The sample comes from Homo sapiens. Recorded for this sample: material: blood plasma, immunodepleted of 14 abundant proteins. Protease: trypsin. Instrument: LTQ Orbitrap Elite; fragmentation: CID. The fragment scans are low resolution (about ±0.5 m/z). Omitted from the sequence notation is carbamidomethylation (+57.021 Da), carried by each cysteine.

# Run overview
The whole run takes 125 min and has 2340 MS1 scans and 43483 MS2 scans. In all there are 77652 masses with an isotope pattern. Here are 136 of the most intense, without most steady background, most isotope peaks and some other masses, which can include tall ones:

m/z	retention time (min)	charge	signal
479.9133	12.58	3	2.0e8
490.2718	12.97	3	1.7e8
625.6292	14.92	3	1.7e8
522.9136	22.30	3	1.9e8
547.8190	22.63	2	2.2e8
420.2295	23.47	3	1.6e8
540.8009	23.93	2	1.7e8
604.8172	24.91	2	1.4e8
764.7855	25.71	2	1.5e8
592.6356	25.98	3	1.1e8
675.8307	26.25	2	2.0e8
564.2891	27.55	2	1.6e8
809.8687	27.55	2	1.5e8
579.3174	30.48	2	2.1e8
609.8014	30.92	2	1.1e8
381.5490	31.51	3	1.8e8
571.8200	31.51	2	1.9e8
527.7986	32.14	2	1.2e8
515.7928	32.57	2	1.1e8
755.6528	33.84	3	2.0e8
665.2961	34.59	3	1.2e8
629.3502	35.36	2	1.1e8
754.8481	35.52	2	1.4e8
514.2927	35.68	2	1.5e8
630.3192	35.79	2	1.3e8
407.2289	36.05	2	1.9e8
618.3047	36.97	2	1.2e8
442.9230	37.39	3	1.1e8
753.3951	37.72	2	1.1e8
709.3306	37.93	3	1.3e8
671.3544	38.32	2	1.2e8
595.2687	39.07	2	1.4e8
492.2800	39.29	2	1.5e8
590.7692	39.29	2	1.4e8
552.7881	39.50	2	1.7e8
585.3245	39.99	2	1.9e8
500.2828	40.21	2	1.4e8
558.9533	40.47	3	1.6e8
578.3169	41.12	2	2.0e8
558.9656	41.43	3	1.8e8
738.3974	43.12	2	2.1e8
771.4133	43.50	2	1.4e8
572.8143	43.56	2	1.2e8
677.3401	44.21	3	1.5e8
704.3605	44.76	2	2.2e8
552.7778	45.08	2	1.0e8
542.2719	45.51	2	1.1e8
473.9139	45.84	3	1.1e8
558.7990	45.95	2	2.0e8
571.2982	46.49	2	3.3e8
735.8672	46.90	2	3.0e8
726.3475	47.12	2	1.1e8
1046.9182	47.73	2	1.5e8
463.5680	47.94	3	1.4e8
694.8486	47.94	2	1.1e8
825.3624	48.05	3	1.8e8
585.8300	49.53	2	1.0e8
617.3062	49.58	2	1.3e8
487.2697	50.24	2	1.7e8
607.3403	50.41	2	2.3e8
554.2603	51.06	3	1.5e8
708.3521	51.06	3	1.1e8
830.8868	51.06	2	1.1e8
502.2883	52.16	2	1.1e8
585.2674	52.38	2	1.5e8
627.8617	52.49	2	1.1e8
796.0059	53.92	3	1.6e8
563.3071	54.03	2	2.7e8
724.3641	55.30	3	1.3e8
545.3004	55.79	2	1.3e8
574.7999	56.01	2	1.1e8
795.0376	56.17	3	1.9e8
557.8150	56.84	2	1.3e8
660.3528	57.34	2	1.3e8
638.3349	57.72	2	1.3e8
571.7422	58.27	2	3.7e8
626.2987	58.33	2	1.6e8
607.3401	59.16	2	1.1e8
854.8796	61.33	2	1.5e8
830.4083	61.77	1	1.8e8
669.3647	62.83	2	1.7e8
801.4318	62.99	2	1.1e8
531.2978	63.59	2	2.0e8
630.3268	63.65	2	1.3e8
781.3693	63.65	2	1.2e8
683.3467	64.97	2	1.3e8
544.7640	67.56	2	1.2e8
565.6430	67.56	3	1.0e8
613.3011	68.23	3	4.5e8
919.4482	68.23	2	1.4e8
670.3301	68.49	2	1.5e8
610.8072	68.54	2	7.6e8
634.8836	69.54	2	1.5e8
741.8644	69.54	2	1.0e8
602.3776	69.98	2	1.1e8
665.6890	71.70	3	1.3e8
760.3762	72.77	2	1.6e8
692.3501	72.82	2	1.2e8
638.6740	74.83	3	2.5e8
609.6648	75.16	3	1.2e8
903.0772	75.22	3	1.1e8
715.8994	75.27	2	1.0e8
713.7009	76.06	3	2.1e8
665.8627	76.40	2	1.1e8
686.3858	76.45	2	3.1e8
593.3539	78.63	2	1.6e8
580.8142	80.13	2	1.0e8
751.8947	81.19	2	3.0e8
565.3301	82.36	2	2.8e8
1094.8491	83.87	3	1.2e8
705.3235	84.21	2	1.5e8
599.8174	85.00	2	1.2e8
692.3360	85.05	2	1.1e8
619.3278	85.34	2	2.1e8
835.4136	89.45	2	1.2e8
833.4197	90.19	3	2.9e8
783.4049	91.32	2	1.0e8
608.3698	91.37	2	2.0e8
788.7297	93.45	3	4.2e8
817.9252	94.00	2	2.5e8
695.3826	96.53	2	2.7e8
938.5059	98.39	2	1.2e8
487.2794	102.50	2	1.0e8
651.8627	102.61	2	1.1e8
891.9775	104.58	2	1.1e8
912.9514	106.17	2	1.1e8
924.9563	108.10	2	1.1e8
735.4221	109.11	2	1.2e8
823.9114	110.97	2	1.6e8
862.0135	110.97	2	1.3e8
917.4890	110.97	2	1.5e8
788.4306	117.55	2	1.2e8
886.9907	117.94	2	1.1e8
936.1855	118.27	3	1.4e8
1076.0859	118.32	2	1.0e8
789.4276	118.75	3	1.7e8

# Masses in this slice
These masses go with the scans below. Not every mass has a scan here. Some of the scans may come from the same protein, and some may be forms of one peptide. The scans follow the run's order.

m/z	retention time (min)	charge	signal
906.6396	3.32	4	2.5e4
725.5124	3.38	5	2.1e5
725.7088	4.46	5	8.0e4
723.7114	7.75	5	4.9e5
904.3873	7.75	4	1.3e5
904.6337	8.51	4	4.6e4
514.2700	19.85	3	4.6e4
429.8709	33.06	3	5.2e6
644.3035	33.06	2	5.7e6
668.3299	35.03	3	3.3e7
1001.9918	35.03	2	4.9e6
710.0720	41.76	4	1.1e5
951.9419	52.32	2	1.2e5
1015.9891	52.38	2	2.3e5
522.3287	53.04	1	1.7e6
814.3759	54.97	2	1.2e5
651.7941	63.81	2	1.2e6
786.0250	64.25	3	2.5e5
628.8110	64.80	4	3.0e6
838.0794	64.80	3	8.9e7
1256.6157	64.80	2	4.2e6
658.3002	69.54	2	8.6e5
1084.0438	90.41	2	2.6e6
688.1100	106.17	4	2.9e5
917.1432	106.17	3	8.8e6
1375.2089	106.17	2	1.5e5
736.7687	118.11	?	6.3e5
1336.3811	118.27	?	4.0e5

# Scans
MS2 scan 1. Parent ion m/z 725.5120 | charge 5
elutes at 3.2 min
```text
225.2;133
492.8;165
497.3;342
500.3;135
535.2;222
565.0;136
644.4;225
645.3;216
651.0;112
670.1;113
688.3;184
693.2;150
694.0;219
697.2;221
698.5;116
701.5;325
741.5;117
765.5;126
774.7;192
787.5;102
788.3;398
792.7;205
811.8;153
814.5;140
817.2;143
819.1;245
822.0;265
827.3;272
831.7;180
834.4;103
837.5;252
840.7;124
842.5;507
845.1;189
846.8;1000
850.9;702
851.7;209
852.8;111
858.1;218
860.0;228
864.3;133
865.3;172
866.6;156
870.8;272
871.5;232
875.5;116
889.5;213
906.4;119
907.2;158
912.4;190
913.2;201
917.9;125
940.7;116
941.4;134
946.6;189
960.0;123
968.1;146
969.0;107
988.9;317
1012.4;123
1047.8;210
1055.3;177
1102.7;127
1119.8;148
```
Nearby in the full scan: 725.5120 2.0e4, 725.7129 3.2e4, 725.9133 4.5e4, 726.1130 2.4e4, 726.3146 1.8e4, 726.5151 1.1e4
Rank 1: SHQSSYGQHGSGSSQSSGYGQHGSSSGQTSGFGQHR, 99%
Protein: Filaggrin-2 (FLG2, Q5D862), a common contaminant
Fragment matches:
mz,ion
225.2,b2
497.3,y4
644.4,y5
651.0,b13²⁺
701.5,y6
765.5,y15²⁺
788.3,y7
850.9,b26³⁺
858.1,y17²⁺
871.5,y8-H2O or y27³⁺
875.5,b8
889.5,y8
968.1,y19²⁺
1012.4,b9
1055.3,y21²⁺

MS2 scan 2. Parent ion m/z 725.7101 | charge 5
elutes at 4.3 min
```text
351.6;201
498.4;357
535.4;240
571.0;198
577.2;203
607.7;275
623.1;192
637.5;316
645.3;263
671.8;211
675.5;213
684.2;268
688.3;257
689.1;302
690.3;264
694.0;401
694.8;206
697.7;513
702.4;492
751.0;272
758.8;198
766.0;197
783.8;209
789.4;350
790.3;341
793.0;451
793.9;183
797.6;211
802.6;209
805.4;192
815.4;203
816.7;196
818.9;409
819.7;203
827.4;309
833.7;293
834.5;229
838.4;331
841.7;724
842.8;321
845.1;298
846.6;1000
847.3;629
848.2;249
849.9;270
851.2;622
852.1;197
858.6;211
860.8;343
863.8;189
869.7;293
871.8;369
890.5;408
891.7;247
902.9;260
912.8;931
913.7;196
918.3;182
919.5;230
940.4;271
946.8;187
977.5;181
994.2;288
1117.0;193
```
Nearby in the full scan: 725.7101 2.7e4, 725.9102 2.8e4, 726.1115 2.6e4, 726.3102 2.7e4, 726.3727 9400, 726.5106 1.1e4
Rank 1: SHQSSYGQHGSGSSQSSGYGQHGSSSGQTSGFGQ(+0.98)HR, 35%; alternatively SHQSSYGQHGSGSSQSSGYGQHGSSSGQTSGFGQHR(+0.98), 5%; alternatively something else, 60%
Same sequence; the site is what is uncertain.
Protein: Filaggrin-2 (FLG2, Q5D862), a common contaminant, if the peptide is right
Fragment matches, taking the likeliest candidate:
mz,ion
498.4,y4
535.4,b10²⁺
637.5,b19³⁺
645.3,y5
702.4,y6
766.0,y15²⁺
789.4,y7
793.0,b24³⁺
871.8,y27³⁺
890.5,y8
912.8,b28³⁺
940.4,y18²⁺ or b29-H2O³⁺

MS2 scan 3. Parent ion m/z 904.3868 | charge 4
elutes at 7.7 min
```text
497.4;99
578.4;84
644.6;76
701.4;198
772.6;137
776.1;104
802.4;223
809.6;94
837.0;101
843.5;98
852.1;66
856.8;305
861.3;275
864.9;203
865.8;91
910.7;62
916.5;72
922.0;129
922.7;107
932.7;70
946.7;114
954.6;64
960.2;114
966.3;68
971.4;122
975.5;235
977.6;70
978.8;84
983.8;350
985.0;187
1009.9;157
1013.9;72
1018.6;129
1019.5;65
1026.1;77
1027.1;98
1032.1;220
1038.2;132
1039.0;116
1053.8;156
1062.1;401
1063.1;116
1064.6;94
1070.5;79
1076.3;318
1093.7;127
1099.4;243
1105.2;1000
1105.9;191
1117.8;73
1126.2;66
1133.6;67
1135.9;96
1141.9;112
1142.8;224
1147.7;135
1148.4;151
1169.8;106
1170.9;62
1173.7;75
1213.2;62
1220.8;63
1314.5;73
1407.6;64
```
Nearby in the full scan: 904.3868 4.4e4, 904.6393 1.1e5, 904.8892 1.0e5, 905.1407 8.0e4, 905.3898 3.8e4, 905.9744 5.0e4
Rank 1: SSQSNYGQHGSGSSQSSGYGQHGSSSGQTTGFGQHR, 99%
Protein: Filaggrin-2 (FLG2, Q5D862), a common contaminant
Fragment matches:
mz,ion
497.4,y4
701.4,y6
772.6,y15²⁺
802.4,y7
864.9,y17²⁺
922.0,y28³⁺
946.7,y18²⁺
971.4,b9-H2O
983.8,y30³⁺
1018.6,y20²⁺
1062.1,y21²⁺
1070.5,y10-H2O
1105.2,b22²⁺
1126.2,y22²⁺
1147.7,y34³⁺ or b35³⁺
1169.8,y23²⁺
1213.2,y24²⁺
1220.8,b25²⁺

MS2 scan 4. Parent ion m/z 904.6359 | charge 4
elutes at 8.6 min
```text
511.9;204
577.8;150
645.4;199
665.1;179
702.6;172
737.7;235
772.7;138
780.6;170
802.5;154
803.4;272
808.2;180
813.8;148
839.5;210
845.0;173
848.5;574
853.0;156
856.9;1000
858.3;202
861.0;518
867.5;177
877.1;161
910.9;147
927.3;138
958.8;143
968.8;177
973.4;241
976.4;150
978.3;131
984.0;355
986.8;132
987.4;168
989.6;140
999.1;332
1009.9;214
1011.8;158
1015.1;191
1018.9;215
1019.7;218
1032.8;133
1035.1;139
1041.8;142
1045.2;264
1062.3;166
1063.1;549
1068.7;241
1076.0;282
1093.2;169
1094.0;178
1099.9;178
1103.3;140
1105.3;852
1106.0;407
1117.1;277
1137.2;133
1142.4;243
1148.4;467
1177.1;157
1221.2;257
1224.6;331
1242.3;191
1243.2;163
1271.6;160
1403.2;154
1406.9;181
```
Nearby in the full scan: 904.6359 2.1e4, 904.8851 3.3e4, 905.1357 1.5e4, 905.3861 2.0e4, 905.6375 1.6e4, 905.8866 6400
Rank 1: unidentified

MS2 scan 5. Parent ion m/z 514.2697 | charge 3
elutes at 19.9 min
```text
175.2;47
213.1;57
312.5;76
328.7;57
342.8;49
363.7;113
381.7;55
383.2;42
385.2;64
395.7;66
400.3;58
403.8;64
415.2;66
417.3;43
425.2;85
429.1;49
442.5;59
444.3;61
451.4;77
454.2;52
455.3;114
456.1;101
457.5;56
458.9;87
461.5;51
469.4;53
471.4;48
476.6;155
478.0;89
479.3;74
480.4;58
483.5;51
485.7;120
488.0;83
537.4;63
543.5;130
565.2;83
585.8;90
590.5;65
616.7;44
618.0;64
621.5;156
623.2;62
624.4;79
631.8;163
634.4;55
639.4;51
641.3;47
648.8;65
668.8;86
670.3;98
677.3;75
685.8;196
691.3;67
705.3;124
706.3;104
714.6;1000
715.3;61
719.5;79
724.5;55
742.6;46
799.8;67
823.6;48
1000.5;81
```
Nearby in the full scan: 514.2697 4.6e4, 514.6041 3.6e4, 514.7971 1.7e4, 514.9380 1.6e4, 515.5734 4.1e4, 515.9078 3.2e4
Rank 1: IGEIKEETTS(+27.99)HLR, 55%; alternatively IGEIKEETT(+27.99)SHLR, 30%
Same sequence; the site is what is uncertain.
Protein: a variant or close relative of Kininogen-1 (KNG1, P01042)
Fragment matches, taking the likeliest candidate:
mz,ion
175.2,y1
400.3,b7²⁺
425.2,y3
476.6,y12³⁺
565.2,y9²⁺
621.5,y10²⁺
641.3,y5
670.3,b6
685.8,y11²⁺
705.3,y12-H2O²⁺
714.6,y12²⁺
1000.5,y8

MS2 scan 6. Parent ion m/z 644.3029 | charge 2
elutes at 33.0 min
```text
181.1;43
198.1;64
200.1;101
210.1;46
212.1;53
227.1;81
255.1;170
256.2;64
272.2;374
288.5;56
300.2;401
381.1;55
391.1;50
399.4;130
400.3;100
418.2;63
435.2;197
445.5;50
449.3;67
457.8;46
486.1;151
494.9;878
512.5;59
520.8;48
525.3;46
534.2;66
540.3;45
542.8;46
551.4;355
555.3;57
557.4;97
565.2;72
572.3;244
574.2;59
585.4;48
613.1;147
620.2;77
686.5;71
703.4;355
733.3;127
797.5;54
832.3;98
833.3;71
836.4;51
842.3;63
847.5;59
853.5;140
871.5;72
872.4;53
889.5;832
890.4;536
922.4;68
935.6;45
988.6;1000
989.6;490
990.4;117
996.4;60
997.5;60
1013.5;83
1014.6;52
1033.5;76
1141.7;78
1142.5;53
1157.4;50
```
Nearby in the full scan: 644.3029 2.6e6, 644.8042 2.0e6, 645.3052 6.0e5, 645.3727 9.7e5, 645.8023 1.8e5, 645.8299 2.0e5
Rank 1: WLVGEMHCQK, 99%
Protein: Complement component C7 (C7, P10643)
Fragment matches:
mz,ion
272.2,a2
300.2,b2
399.4,b3
435.2,y3
486.1,y8-H2O²⁺
494.9,y8²⁺
551.4,y9²⁺
555.3,y4-NH3
557.4,a5
572.3,y4
585.4,b5
686.5,y5-NH3
703.4,y5
832.3,y6
853.5,b7
871.5,y7-H2O
889.5,y7
890.4,y7 isotope
988.6,y8
989.6,y8 isotope
1013.5,b8
1014.6,b8 isotope
1141.7,b9

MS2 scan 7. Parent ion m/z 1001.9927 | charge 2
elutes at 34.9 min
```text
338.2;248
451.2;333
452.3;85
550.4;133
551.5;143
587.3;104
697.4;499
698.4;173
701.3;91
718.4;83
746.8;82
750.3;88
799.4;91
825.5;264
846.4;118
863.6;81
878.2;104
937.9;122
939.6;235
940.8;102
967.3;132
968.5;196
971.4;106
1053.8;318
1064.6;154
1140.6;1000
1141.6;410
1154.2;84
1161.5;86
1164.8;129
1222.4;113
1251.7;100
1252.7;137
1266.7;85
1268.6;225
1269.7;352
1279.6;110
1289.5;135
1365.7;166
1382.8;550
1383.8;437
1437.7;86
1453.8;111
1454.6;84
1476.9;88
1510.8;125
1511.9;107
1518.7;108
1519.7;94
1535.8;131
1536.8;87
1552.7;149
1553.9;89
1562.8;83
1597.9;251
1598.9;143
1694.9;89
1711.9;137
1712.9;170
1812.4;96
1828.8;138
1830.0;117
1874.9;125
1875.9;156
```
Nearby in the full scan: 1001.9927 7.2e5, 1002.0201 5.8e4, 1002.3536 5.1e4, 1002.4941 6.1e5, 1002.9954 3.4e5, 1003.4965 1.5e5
Rank 1: KYNSQNQSNNQFVLYR, 99%
Protein: Kininogen-1 (KNG1, P01042)
Fragment matches:
mz,ion
338.2,y2
451.2,y3
452.3,y3 isotope
550.4,y4
697.4,y5
698.4,y5 isotope
718.4,b6-NH3
799.4,y13²⁺
825.5,y6
846.4,b7-NH3
939.6,y7
940.8,y7 isotope
1053.8,y8
1064.6,b9
1140.6,y9
1141.6,y9 isotope
1161.5,b10-NH3
1268.6,y10
1365.7,y11-NH3
1382.8,y11
1383.8,y11 isotope
1453.8,b12
1454.6,b12 isotope
1510.8,y12
1511.9,y12 isotope
1535.8,b13-NH3
1536.8,b13-NH3 isotope
1552.7,b13
1553.9,b13 isotope
1597.9,y13
1598.9,y13 isotope
1711.9,y14
1712.9,y14 isotope
1828.8,b15
1830.0,b15 isotope
1874.9,y15
1875.9,y15 isotope

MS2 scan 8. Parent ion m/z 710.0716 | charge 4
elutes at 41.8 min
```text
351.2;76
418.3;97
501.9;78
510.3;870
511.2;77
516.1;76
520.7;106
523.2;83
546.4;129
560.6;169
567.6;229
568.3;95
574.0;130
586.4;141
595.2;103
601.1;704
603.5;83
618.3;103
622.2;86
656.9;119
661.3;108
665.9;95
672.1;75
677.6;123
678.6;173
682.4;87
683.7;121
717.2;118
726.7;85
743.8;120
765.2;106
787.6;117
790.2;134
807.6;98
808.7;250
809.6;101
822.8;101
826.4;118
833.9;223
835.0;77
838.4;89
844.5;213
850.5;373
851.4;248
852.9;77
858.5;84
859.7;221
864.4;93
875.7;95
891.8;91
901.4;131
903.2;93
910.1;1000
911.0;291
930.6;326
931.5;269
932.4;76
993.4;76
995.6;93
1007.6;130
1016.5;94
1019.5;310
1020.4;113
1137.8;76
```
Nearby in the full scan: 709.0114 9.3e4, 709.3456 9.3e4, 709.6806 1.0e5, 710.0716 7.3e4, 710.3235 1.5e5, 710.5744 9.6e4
Rank 1: unassigned

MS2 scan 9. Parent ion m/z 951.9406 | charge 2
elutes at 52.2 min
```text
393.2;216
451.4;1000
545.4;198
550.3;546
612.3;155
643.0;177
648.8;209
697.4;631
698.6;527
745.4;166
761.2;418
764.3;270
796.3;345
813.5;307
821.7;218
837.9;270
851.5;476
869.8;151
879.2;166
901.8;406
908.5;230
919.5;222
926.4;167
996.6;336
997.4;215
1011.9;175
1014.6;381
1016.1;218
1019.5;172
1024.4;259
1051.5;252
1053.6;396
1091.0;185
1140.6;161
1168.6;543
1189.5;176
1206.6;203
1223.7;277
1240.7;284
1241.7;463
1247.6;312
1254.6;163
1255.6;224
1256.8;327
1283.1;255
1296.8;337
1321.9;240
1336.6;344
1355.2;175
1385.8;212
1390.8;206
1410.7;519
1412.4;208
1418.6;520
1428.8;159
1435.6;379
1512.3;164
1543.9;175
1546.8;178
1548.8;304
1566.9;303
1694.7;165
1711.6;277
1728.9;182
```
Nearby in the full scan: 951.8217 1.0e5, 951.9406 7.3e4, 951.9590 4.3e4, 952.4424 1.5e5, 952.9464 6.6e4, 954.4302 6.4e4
Against scan 7, the neutral mass is about 100.10 Da lighter. Recurring here: scan 7's y3, y4, y5 and y8. Shifted by that mass: that scan's b15 to 1728.9 (b14 here), y10 to 1168.6 (y9 here), y12 to 1410.7 (y11 here).
Rank 1: YNSQNQS(+27.99)NNQFVLYR, 85%; alternatively something else, 15%
Protein: Kininogen-1 (KNG1, P01042)
Fragment matches:
mz,ion
451.4,y3
550.3,y4
648.8,y10²⁺
697.4,y5
813.5,y13²⁺
1053.6,y8
1168.6,y9
1189.5,b10-NH3
1206.6,b10
1296.8,y10
1336.6,b11-NH3
1410.7,y11
1728.9,b14

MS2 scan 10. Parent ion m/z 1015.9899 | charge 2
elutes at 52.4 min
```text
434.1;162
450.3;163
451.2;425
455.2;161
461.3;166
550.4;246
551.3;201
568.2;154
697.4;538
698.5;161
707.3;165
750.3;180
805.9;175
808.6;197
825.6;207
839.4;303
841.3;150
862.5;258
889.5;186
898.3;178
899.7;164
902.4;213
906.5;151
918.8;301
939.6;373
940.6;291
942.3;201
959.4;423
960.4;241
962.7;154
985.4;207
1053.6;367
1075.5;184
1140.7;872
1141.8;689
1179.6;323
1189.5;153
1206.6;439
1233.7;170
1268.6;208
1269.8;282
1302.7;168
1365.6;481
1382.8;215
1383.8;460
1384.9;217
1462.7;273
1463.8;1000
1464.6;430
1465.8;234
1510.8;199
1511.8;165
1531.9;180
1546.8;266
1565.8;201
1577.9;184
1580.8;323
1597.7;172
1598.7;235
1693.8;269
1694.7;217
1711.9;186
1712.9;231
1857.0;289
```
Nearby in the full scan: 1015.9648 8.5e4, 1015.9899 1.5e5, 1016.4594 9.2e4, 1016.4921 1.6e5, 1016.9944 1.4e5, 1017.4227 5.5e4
Relative to scan 7, this peptide measures about 27.99 Da heavier. Recurring here: that scan's y6, y7, y8, y9, y10, y11, y12 and y14. Shifted by that mass: scan 7's b13 to 1580.8, b15 to 1857.0.
Rank 1: (+27.99)-KYNSQNQSNNQFVLYR, 70%; alternatively K(+27.99)YNSQNQSNNQFVLYR, 15%
Same sequence; the site is what is uncertain.
Protein: Kininogen-1 (KNG1, P01042)
Fragment matches, taking the likeliest candidate:
mz,ion
434.1,b3
451.2,y3
550.4,y4
697.4,y5
698.5,y5 isotope
825.6,y6
939.6,y7
1053.6,y8
1075.5,b9-NH3
1140.7,y9
1141.8,y9 isotope
1189.5,b10-NH3
1206.6,b10
1268.6,y10
1382.8,y11
1510.8,y12
1511.8,y12 isotope
1580.8,b13
1693.8,b14
1694.7,b14 isotope
1711.9,y14
1712.9,y14 isotope
1857.0,b15

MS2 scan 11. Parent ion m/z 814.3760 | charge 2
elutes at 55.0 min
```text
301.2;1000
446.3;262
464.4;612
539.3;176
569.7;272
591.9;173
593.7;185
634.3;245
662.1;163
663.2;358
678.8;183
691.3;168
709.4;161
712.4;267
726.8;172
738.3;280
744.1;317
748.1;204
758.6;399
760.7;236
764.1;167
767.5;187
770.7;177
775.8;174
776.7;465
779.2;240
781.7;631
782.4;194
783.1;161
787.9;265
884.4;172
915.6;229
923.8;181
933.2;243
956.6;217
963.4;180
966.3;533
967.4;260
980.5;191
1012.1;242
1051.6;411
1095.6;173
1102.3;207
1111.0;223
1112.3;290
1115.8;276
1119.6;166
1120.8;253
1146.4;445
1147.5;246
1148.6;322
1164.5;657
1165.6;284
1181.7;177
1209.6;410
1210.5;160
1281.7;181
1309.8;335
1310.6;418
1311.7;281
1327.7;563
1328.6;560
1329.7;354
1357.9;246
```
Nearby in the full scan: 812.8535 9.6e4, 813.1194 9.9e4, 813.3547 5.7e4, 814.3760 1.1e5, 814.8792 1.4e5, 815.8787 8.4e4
Rank 1: (+27.99)-IASFSQNCDIYPGK, 85%; alternatively something else, 15%
Protein: Kininogen-1 (KNG1, P01042)
Fragment matches:
mz,ion
301.2,y3
446.3,y4-H2O
464.4,y4
634.3,a6
744.1,y13²⁺
966.3,y8
967.4,y8 isotope
1051.6,b9
1164.5,b10
1165.6,b10 isotope
1181.7,y10
1327.7,b11

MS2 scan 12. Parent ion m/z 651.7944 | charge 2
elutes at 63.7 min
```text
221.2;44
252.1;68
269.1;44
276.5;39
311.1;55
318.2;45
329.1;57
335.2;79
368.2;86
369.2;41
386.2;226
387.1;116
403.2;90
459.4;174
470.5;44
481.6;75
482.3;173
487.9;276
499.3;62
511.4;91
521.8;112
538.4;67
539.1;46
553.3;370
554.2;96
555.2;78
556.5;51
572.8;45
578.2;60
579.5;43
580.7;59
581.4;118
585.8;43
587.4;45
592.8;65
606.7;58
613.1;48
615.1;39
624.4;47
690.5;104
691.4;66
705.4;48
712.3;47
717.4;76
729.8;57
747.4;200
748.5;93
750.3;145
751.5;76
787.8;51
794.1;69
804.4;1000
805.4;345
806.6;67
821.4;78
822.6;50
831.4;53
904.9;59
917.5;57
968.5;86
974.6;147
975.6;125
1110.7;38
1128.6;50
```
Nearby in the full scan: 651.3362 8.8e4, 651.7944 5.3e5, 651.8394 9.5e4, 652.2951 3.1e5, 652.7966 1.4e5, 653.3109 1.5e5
Rank 1: (+27.99)-NWGLGGHAFCR, 90%
Protein: Coagulation factor XII (F12, P00748)
Fragment matches:
mz,ion
311.1,b2-H2O
318.2,y2-NH3
329.1,b2
335.2,y2
368.2,b3-H2O
386.2,b3
403.2,y7²⁺
459.4,y8²⁺
482.3,y3 or b4-NH3
487.9,y9²⁺
499.3,b4
538.4,b5-H2O
553.3,y4
554.2,y4 isotope
690.5,y5
747.4,y6
748.5,y6 isotope
750.3,b7
751.5,b7 isotope
804.4,y7
805.4,y7 isotope
821.4,b8
917.5,y8
968.5,b9
974.6,y9
1128.6,b10

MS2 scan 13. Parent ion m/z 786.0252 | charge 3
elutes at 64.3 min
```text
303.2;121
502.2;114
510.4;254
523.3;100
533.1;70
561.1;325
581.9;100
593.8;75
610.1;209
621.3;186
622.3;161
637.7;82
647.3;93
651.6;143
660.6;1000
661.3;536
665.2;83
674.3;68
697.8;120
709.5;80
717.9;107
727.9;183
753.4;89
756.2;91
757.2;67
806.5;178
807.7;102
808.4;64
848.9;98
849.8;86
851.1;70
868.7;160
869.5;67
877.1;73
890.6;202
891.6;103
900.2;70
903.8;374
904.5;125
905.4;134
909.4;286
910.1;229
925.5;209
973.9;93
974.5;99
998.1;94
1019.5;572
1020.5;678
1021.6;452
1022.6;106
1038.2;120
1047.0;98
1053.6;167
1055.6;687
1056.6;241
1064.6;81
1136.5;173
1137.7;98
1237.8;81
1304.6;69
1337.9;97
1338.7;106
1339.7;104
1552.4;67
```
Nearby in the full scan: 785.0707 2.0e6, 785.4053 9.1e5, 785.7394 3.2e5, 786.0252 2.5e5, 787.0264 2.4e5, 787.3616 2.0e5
Rank 1: (+27.99)-GRPGPQPWCATTPNFDQDQR, 65%; alternatively something else, 35%
Protein: Coagulation factor XII (F12, P00748), if the peptide is right
Fragment matches:
mz,ion
303.2,y2
510.4,y8²⁺
533.1,b9²⁺
561.1,y9²⁺
621.3,b6
661.3,y5
717.9,b13²⁺ or y12-H2O²⁺
808.4,y6
848.9,b15²⁺
868.7,y14²⁺
904.5,b8
905.4,y7-NH3
1019.5,y8
1064.6,b9

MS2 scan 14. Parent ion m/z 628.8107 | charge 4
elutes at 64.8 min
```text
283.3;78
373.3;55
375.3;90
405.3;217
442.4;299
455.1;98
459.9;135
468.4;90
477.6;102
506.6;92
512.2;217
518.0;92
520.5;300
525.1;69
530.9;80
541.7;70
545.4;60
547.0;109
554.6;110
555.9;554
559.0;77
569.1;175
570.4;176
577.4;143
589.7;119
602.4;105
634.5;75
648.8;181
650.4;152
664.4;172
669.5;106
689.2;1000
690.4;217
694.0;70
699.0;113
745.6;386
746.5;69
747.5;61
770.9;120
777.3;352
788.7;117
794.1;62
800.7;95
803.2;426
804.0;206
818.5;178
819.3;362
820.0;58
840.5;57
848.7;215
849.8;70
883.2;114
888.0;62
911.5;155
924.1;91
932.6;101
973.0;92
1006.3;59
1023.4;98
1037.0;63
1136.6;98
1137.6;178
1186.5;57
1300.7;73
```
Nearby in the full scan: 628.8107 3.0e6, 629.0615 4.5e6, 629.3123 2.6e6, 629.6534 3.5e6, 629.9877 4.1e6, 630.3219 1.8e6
Rank 1: IASFSQNCDIYPGKDFVQPPTK, 99%
Protein: Kininogen-1 (KNG1, P01042)
Fragment matches:
mz,ion
405.3,y11³⁺
442.4,y4
459.9,y12³⁺
559.0,y10²⁺
570.4,y5
634.5,b6
650.4,b11²⁺
669.5,y6
689.2,y12²⁺
699.0,b12²⁺ or y18³⁺
745.6,y13²⁺
794.1,y14-H2O²⁺
800.7,y21³⁺
803.2,y14²⁺
883.2,y15²⁺
1006.3,b9-NH3
1023.4,b9
1136.6,b10

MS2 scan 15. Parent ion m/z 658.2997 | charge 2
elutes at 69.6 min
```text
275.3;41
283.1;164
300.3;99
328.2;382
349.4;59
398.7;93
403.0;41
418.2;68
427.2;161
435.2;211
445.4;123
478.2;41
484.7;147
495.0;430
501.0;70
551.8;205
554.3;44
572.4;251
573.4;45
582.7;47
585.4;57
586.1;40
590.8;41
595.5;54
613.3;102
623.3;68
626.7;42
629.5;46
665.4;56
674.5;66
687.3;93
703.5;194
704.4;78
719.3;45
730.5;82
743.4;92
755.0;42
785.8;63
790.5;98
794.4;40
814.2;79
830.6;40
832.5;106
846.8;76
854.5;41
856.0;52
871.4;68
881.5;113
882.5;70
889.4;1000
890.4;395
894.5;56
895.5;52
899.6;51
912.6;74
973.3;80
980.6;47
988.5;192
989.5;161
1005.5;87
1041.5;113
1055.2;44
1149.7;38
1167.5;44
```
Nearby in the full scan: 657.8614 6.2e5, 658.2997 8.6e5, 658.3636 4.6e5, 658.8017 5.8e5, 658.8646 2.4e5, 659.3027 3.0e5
Compared with scan 6, this peptide measures about 27.99 Da heavier. Shared peaks include scan 6's y3, y4, y5, y6, y7, y8 and y8²⁺. Shifted by that mass: scan 6's b2 to 328.2, b3 to 427.2, b5 to 613.3, b7 to 881.5, b8 to 1041.5.
Rank 1: (+27.99)-WLVGEMHCQK, 90%
Protein: Complement component C7 (C7, P10643)
Fragment matches:
mz,ion
275.3,y2
300.3,a2
328.2,b2
418.2,y3-NH3
427.2,b3
435.2,y3
445.4,y7²⁺
495.0,y8²⁺
554.3,y4-H2O
572.4,y4
573.4,y4 isotope
595.5,b5-H2O
613.3,b5
703.5,y5
704.4,y5 isotope
832.5,y6
871.4,y7-H2O
881.5,b7
882.5,b7 isotope
889.4,y7
890.4,y7 isotope
988.5,y8
1041.5,b8

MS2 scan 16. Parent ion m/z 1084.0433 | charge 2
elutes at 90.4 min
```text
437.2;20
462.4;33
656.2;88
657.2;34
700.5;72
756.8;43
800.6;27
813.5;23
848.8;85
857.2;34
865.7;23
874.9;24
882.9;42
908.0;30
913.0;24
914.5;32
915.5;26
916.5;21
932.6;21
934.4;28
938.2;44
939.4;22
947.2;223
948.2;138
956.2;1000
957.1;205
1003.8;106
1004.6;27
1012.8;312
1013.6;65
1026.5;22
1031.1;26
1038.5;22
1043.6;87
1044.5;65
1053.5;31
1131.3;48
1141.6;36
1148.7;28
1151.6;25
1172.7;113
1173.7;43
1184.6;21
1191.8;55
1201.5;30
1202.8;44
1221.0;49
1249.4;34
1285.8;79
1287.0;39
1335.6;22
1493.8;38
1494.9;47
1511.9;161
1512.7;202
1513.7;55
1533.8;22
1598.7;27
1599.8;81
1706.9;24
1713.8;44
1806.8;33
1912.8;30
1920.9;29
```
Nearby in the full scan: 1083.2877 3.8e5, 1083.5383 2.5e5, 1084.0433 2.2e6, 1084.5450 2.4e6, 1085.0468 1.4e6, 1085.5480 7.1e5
Rank 1: unknown

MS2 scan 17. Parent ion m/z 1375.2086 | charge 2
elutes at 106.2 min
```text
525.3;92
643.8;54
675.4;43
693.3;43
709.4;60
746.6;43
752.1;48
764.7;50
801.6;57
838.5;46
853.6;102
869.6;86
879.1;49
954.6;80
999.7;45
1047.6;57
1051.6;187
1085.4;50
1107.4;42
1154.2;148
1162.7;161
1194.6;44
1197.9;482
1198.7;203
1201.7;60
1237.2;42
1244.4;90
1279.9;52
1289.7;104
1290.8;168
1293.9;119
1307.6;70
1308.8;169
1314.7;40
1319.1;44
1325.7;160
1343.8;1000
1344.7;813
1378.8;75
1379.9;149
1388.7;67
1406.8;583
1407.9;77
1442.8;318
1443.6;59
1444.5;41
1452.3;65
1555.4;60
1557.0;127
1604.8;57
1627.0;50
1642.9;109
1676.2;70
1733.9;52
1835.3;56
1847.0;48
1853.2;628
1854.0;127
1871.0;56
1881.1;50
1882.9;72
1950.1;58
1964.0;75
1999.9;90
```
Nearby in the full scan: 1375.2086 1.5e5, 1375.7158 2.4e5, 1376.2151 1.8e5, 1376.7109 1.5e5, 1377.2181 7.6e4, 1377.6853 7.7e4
Rank 1: LLEPHCFPLSLVPTEFCPSPPALK, 99%
Protein: Complement component C7 (C7, P10643)
Fragment matches:
mz,ion
525.3,y5
709.4,y7
869.6,y8 or a7
1194.6,b10
1197.9,y21²⁺
1289.7,b11-H2O
1290.8,b11-NH3
1307.6,b11
1325.7,y12-H2O
1343.8,y12
1344.7,y12 isotope
1378.8,a12
1388.7,b12-H2O
1406.8,b12
1407.9,b12 isotope
1442.8,y13
1443.6,y13 isotope
1604.8,b14
1642.9,y15
1733.9,b15
1853.2,y17
1881.1,b16
1999.9,y18

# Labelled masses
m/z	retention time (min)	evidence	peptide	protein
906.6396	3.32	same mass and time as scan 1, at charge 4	SHQSSYGQHGSGSSQSSGYGQHGSSSGQTSGFGQHR	FLG2, a contaminant
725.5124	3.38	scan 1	SHQSSYGQHGSGSSQSSGYGQHGSSSGQTSGFGQHR	FLG2, a contaminant
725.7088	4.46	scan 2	SHQSSYGQHGSGSSQSSGYGQHGSSSGQTSGFGQ(+0.98)HR (only a guess)	FLG2, a contaminant, if the peptide is right
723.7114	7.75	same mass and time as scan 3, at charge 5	SSQSNYGQHGSGSSQSSGYGQHGSSSGQTTGFGQHR	FLG2, a contaminant
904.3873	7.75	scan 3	SSQSNYGQHGSGSSQSSGYGQHGSSSGQTTGFGQHR	FLG2, a contaminant
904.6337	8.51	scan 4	unknown	-
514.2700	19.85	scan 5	IGEIKEETTS(+27.99)HLR (site uncertain)	a variant or close relative of KNG1
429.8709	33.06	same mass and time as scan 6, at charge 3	WLVGEMHCQK	C7
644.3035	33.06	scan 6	WLVGEMHCQK	C7
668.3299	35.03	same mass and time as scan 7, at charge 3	KYNSQNQSNNQFVLYR	KNG1
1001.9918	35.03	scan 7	KYNSQNQSNNQFVLYR	KNG1
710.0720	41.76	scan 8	unknown	-
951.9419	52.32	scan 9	YNSQNQS(+27.99)NNQFVLYR	KNG1
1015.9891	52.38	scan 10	(+27.99)-KYNSQNQSNNQFVLYR (site uncertain)	KNG1
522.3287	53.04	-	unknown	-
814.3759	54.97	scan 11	(+27.99)-IASFSQNCDIYPGK	KNG1
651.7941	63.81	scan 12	(+27.99)-NWGLGGHAFCR	F12
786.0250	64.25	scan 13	(+27.99)-GRPGPQPWCATTPNFDQDQR (uncertain)	F12, if the peptide is right
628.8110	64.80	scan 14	IASFSQNCDIYPGKDFVQPPTK	KNG1
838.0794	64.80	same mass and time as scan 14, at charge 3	IASFSQNCDIYPGKDFVQPPTK	KNG1
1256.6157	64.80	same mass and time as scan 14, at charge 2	IASFSQNCDIYPGKDFVQPPTK	KNG1
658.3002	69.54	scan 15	(+27.99)-WLVGEMHCQK	C7
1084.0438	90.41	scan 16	unknown	-
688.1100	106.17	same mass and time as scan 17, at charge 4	LLEPHCFPLSLVPTEFCPSPPALK	C7
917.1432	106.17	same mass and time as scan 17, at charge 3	LLEPHCFPLSLVPTEFCPSPPALK	C7
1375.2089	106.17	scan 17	LLEPHCFPLSLVPTEFCPSPPALK	C7
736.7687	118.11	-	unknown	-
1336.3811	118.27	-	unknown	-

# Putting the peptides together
- Scans 1 and 3: 2 peptides of Filaggrin-2 (FLG2, Q5D862), a common contaminant. These scans cover residues 840-875 and 994-1029 of its 2391 residues. Scan 2 may belong here too.
- Scans 5, 7, 9, 10, 11 and 14: 5 peptides of Kininogen-1 (KNG1, P01042) or of its close relatives.
- Scans 6, 15 and 17: 2 peptides of Complement component C7 (C7, P10643). These scans cover residues 555-578 and 619-628 of its 843 residues.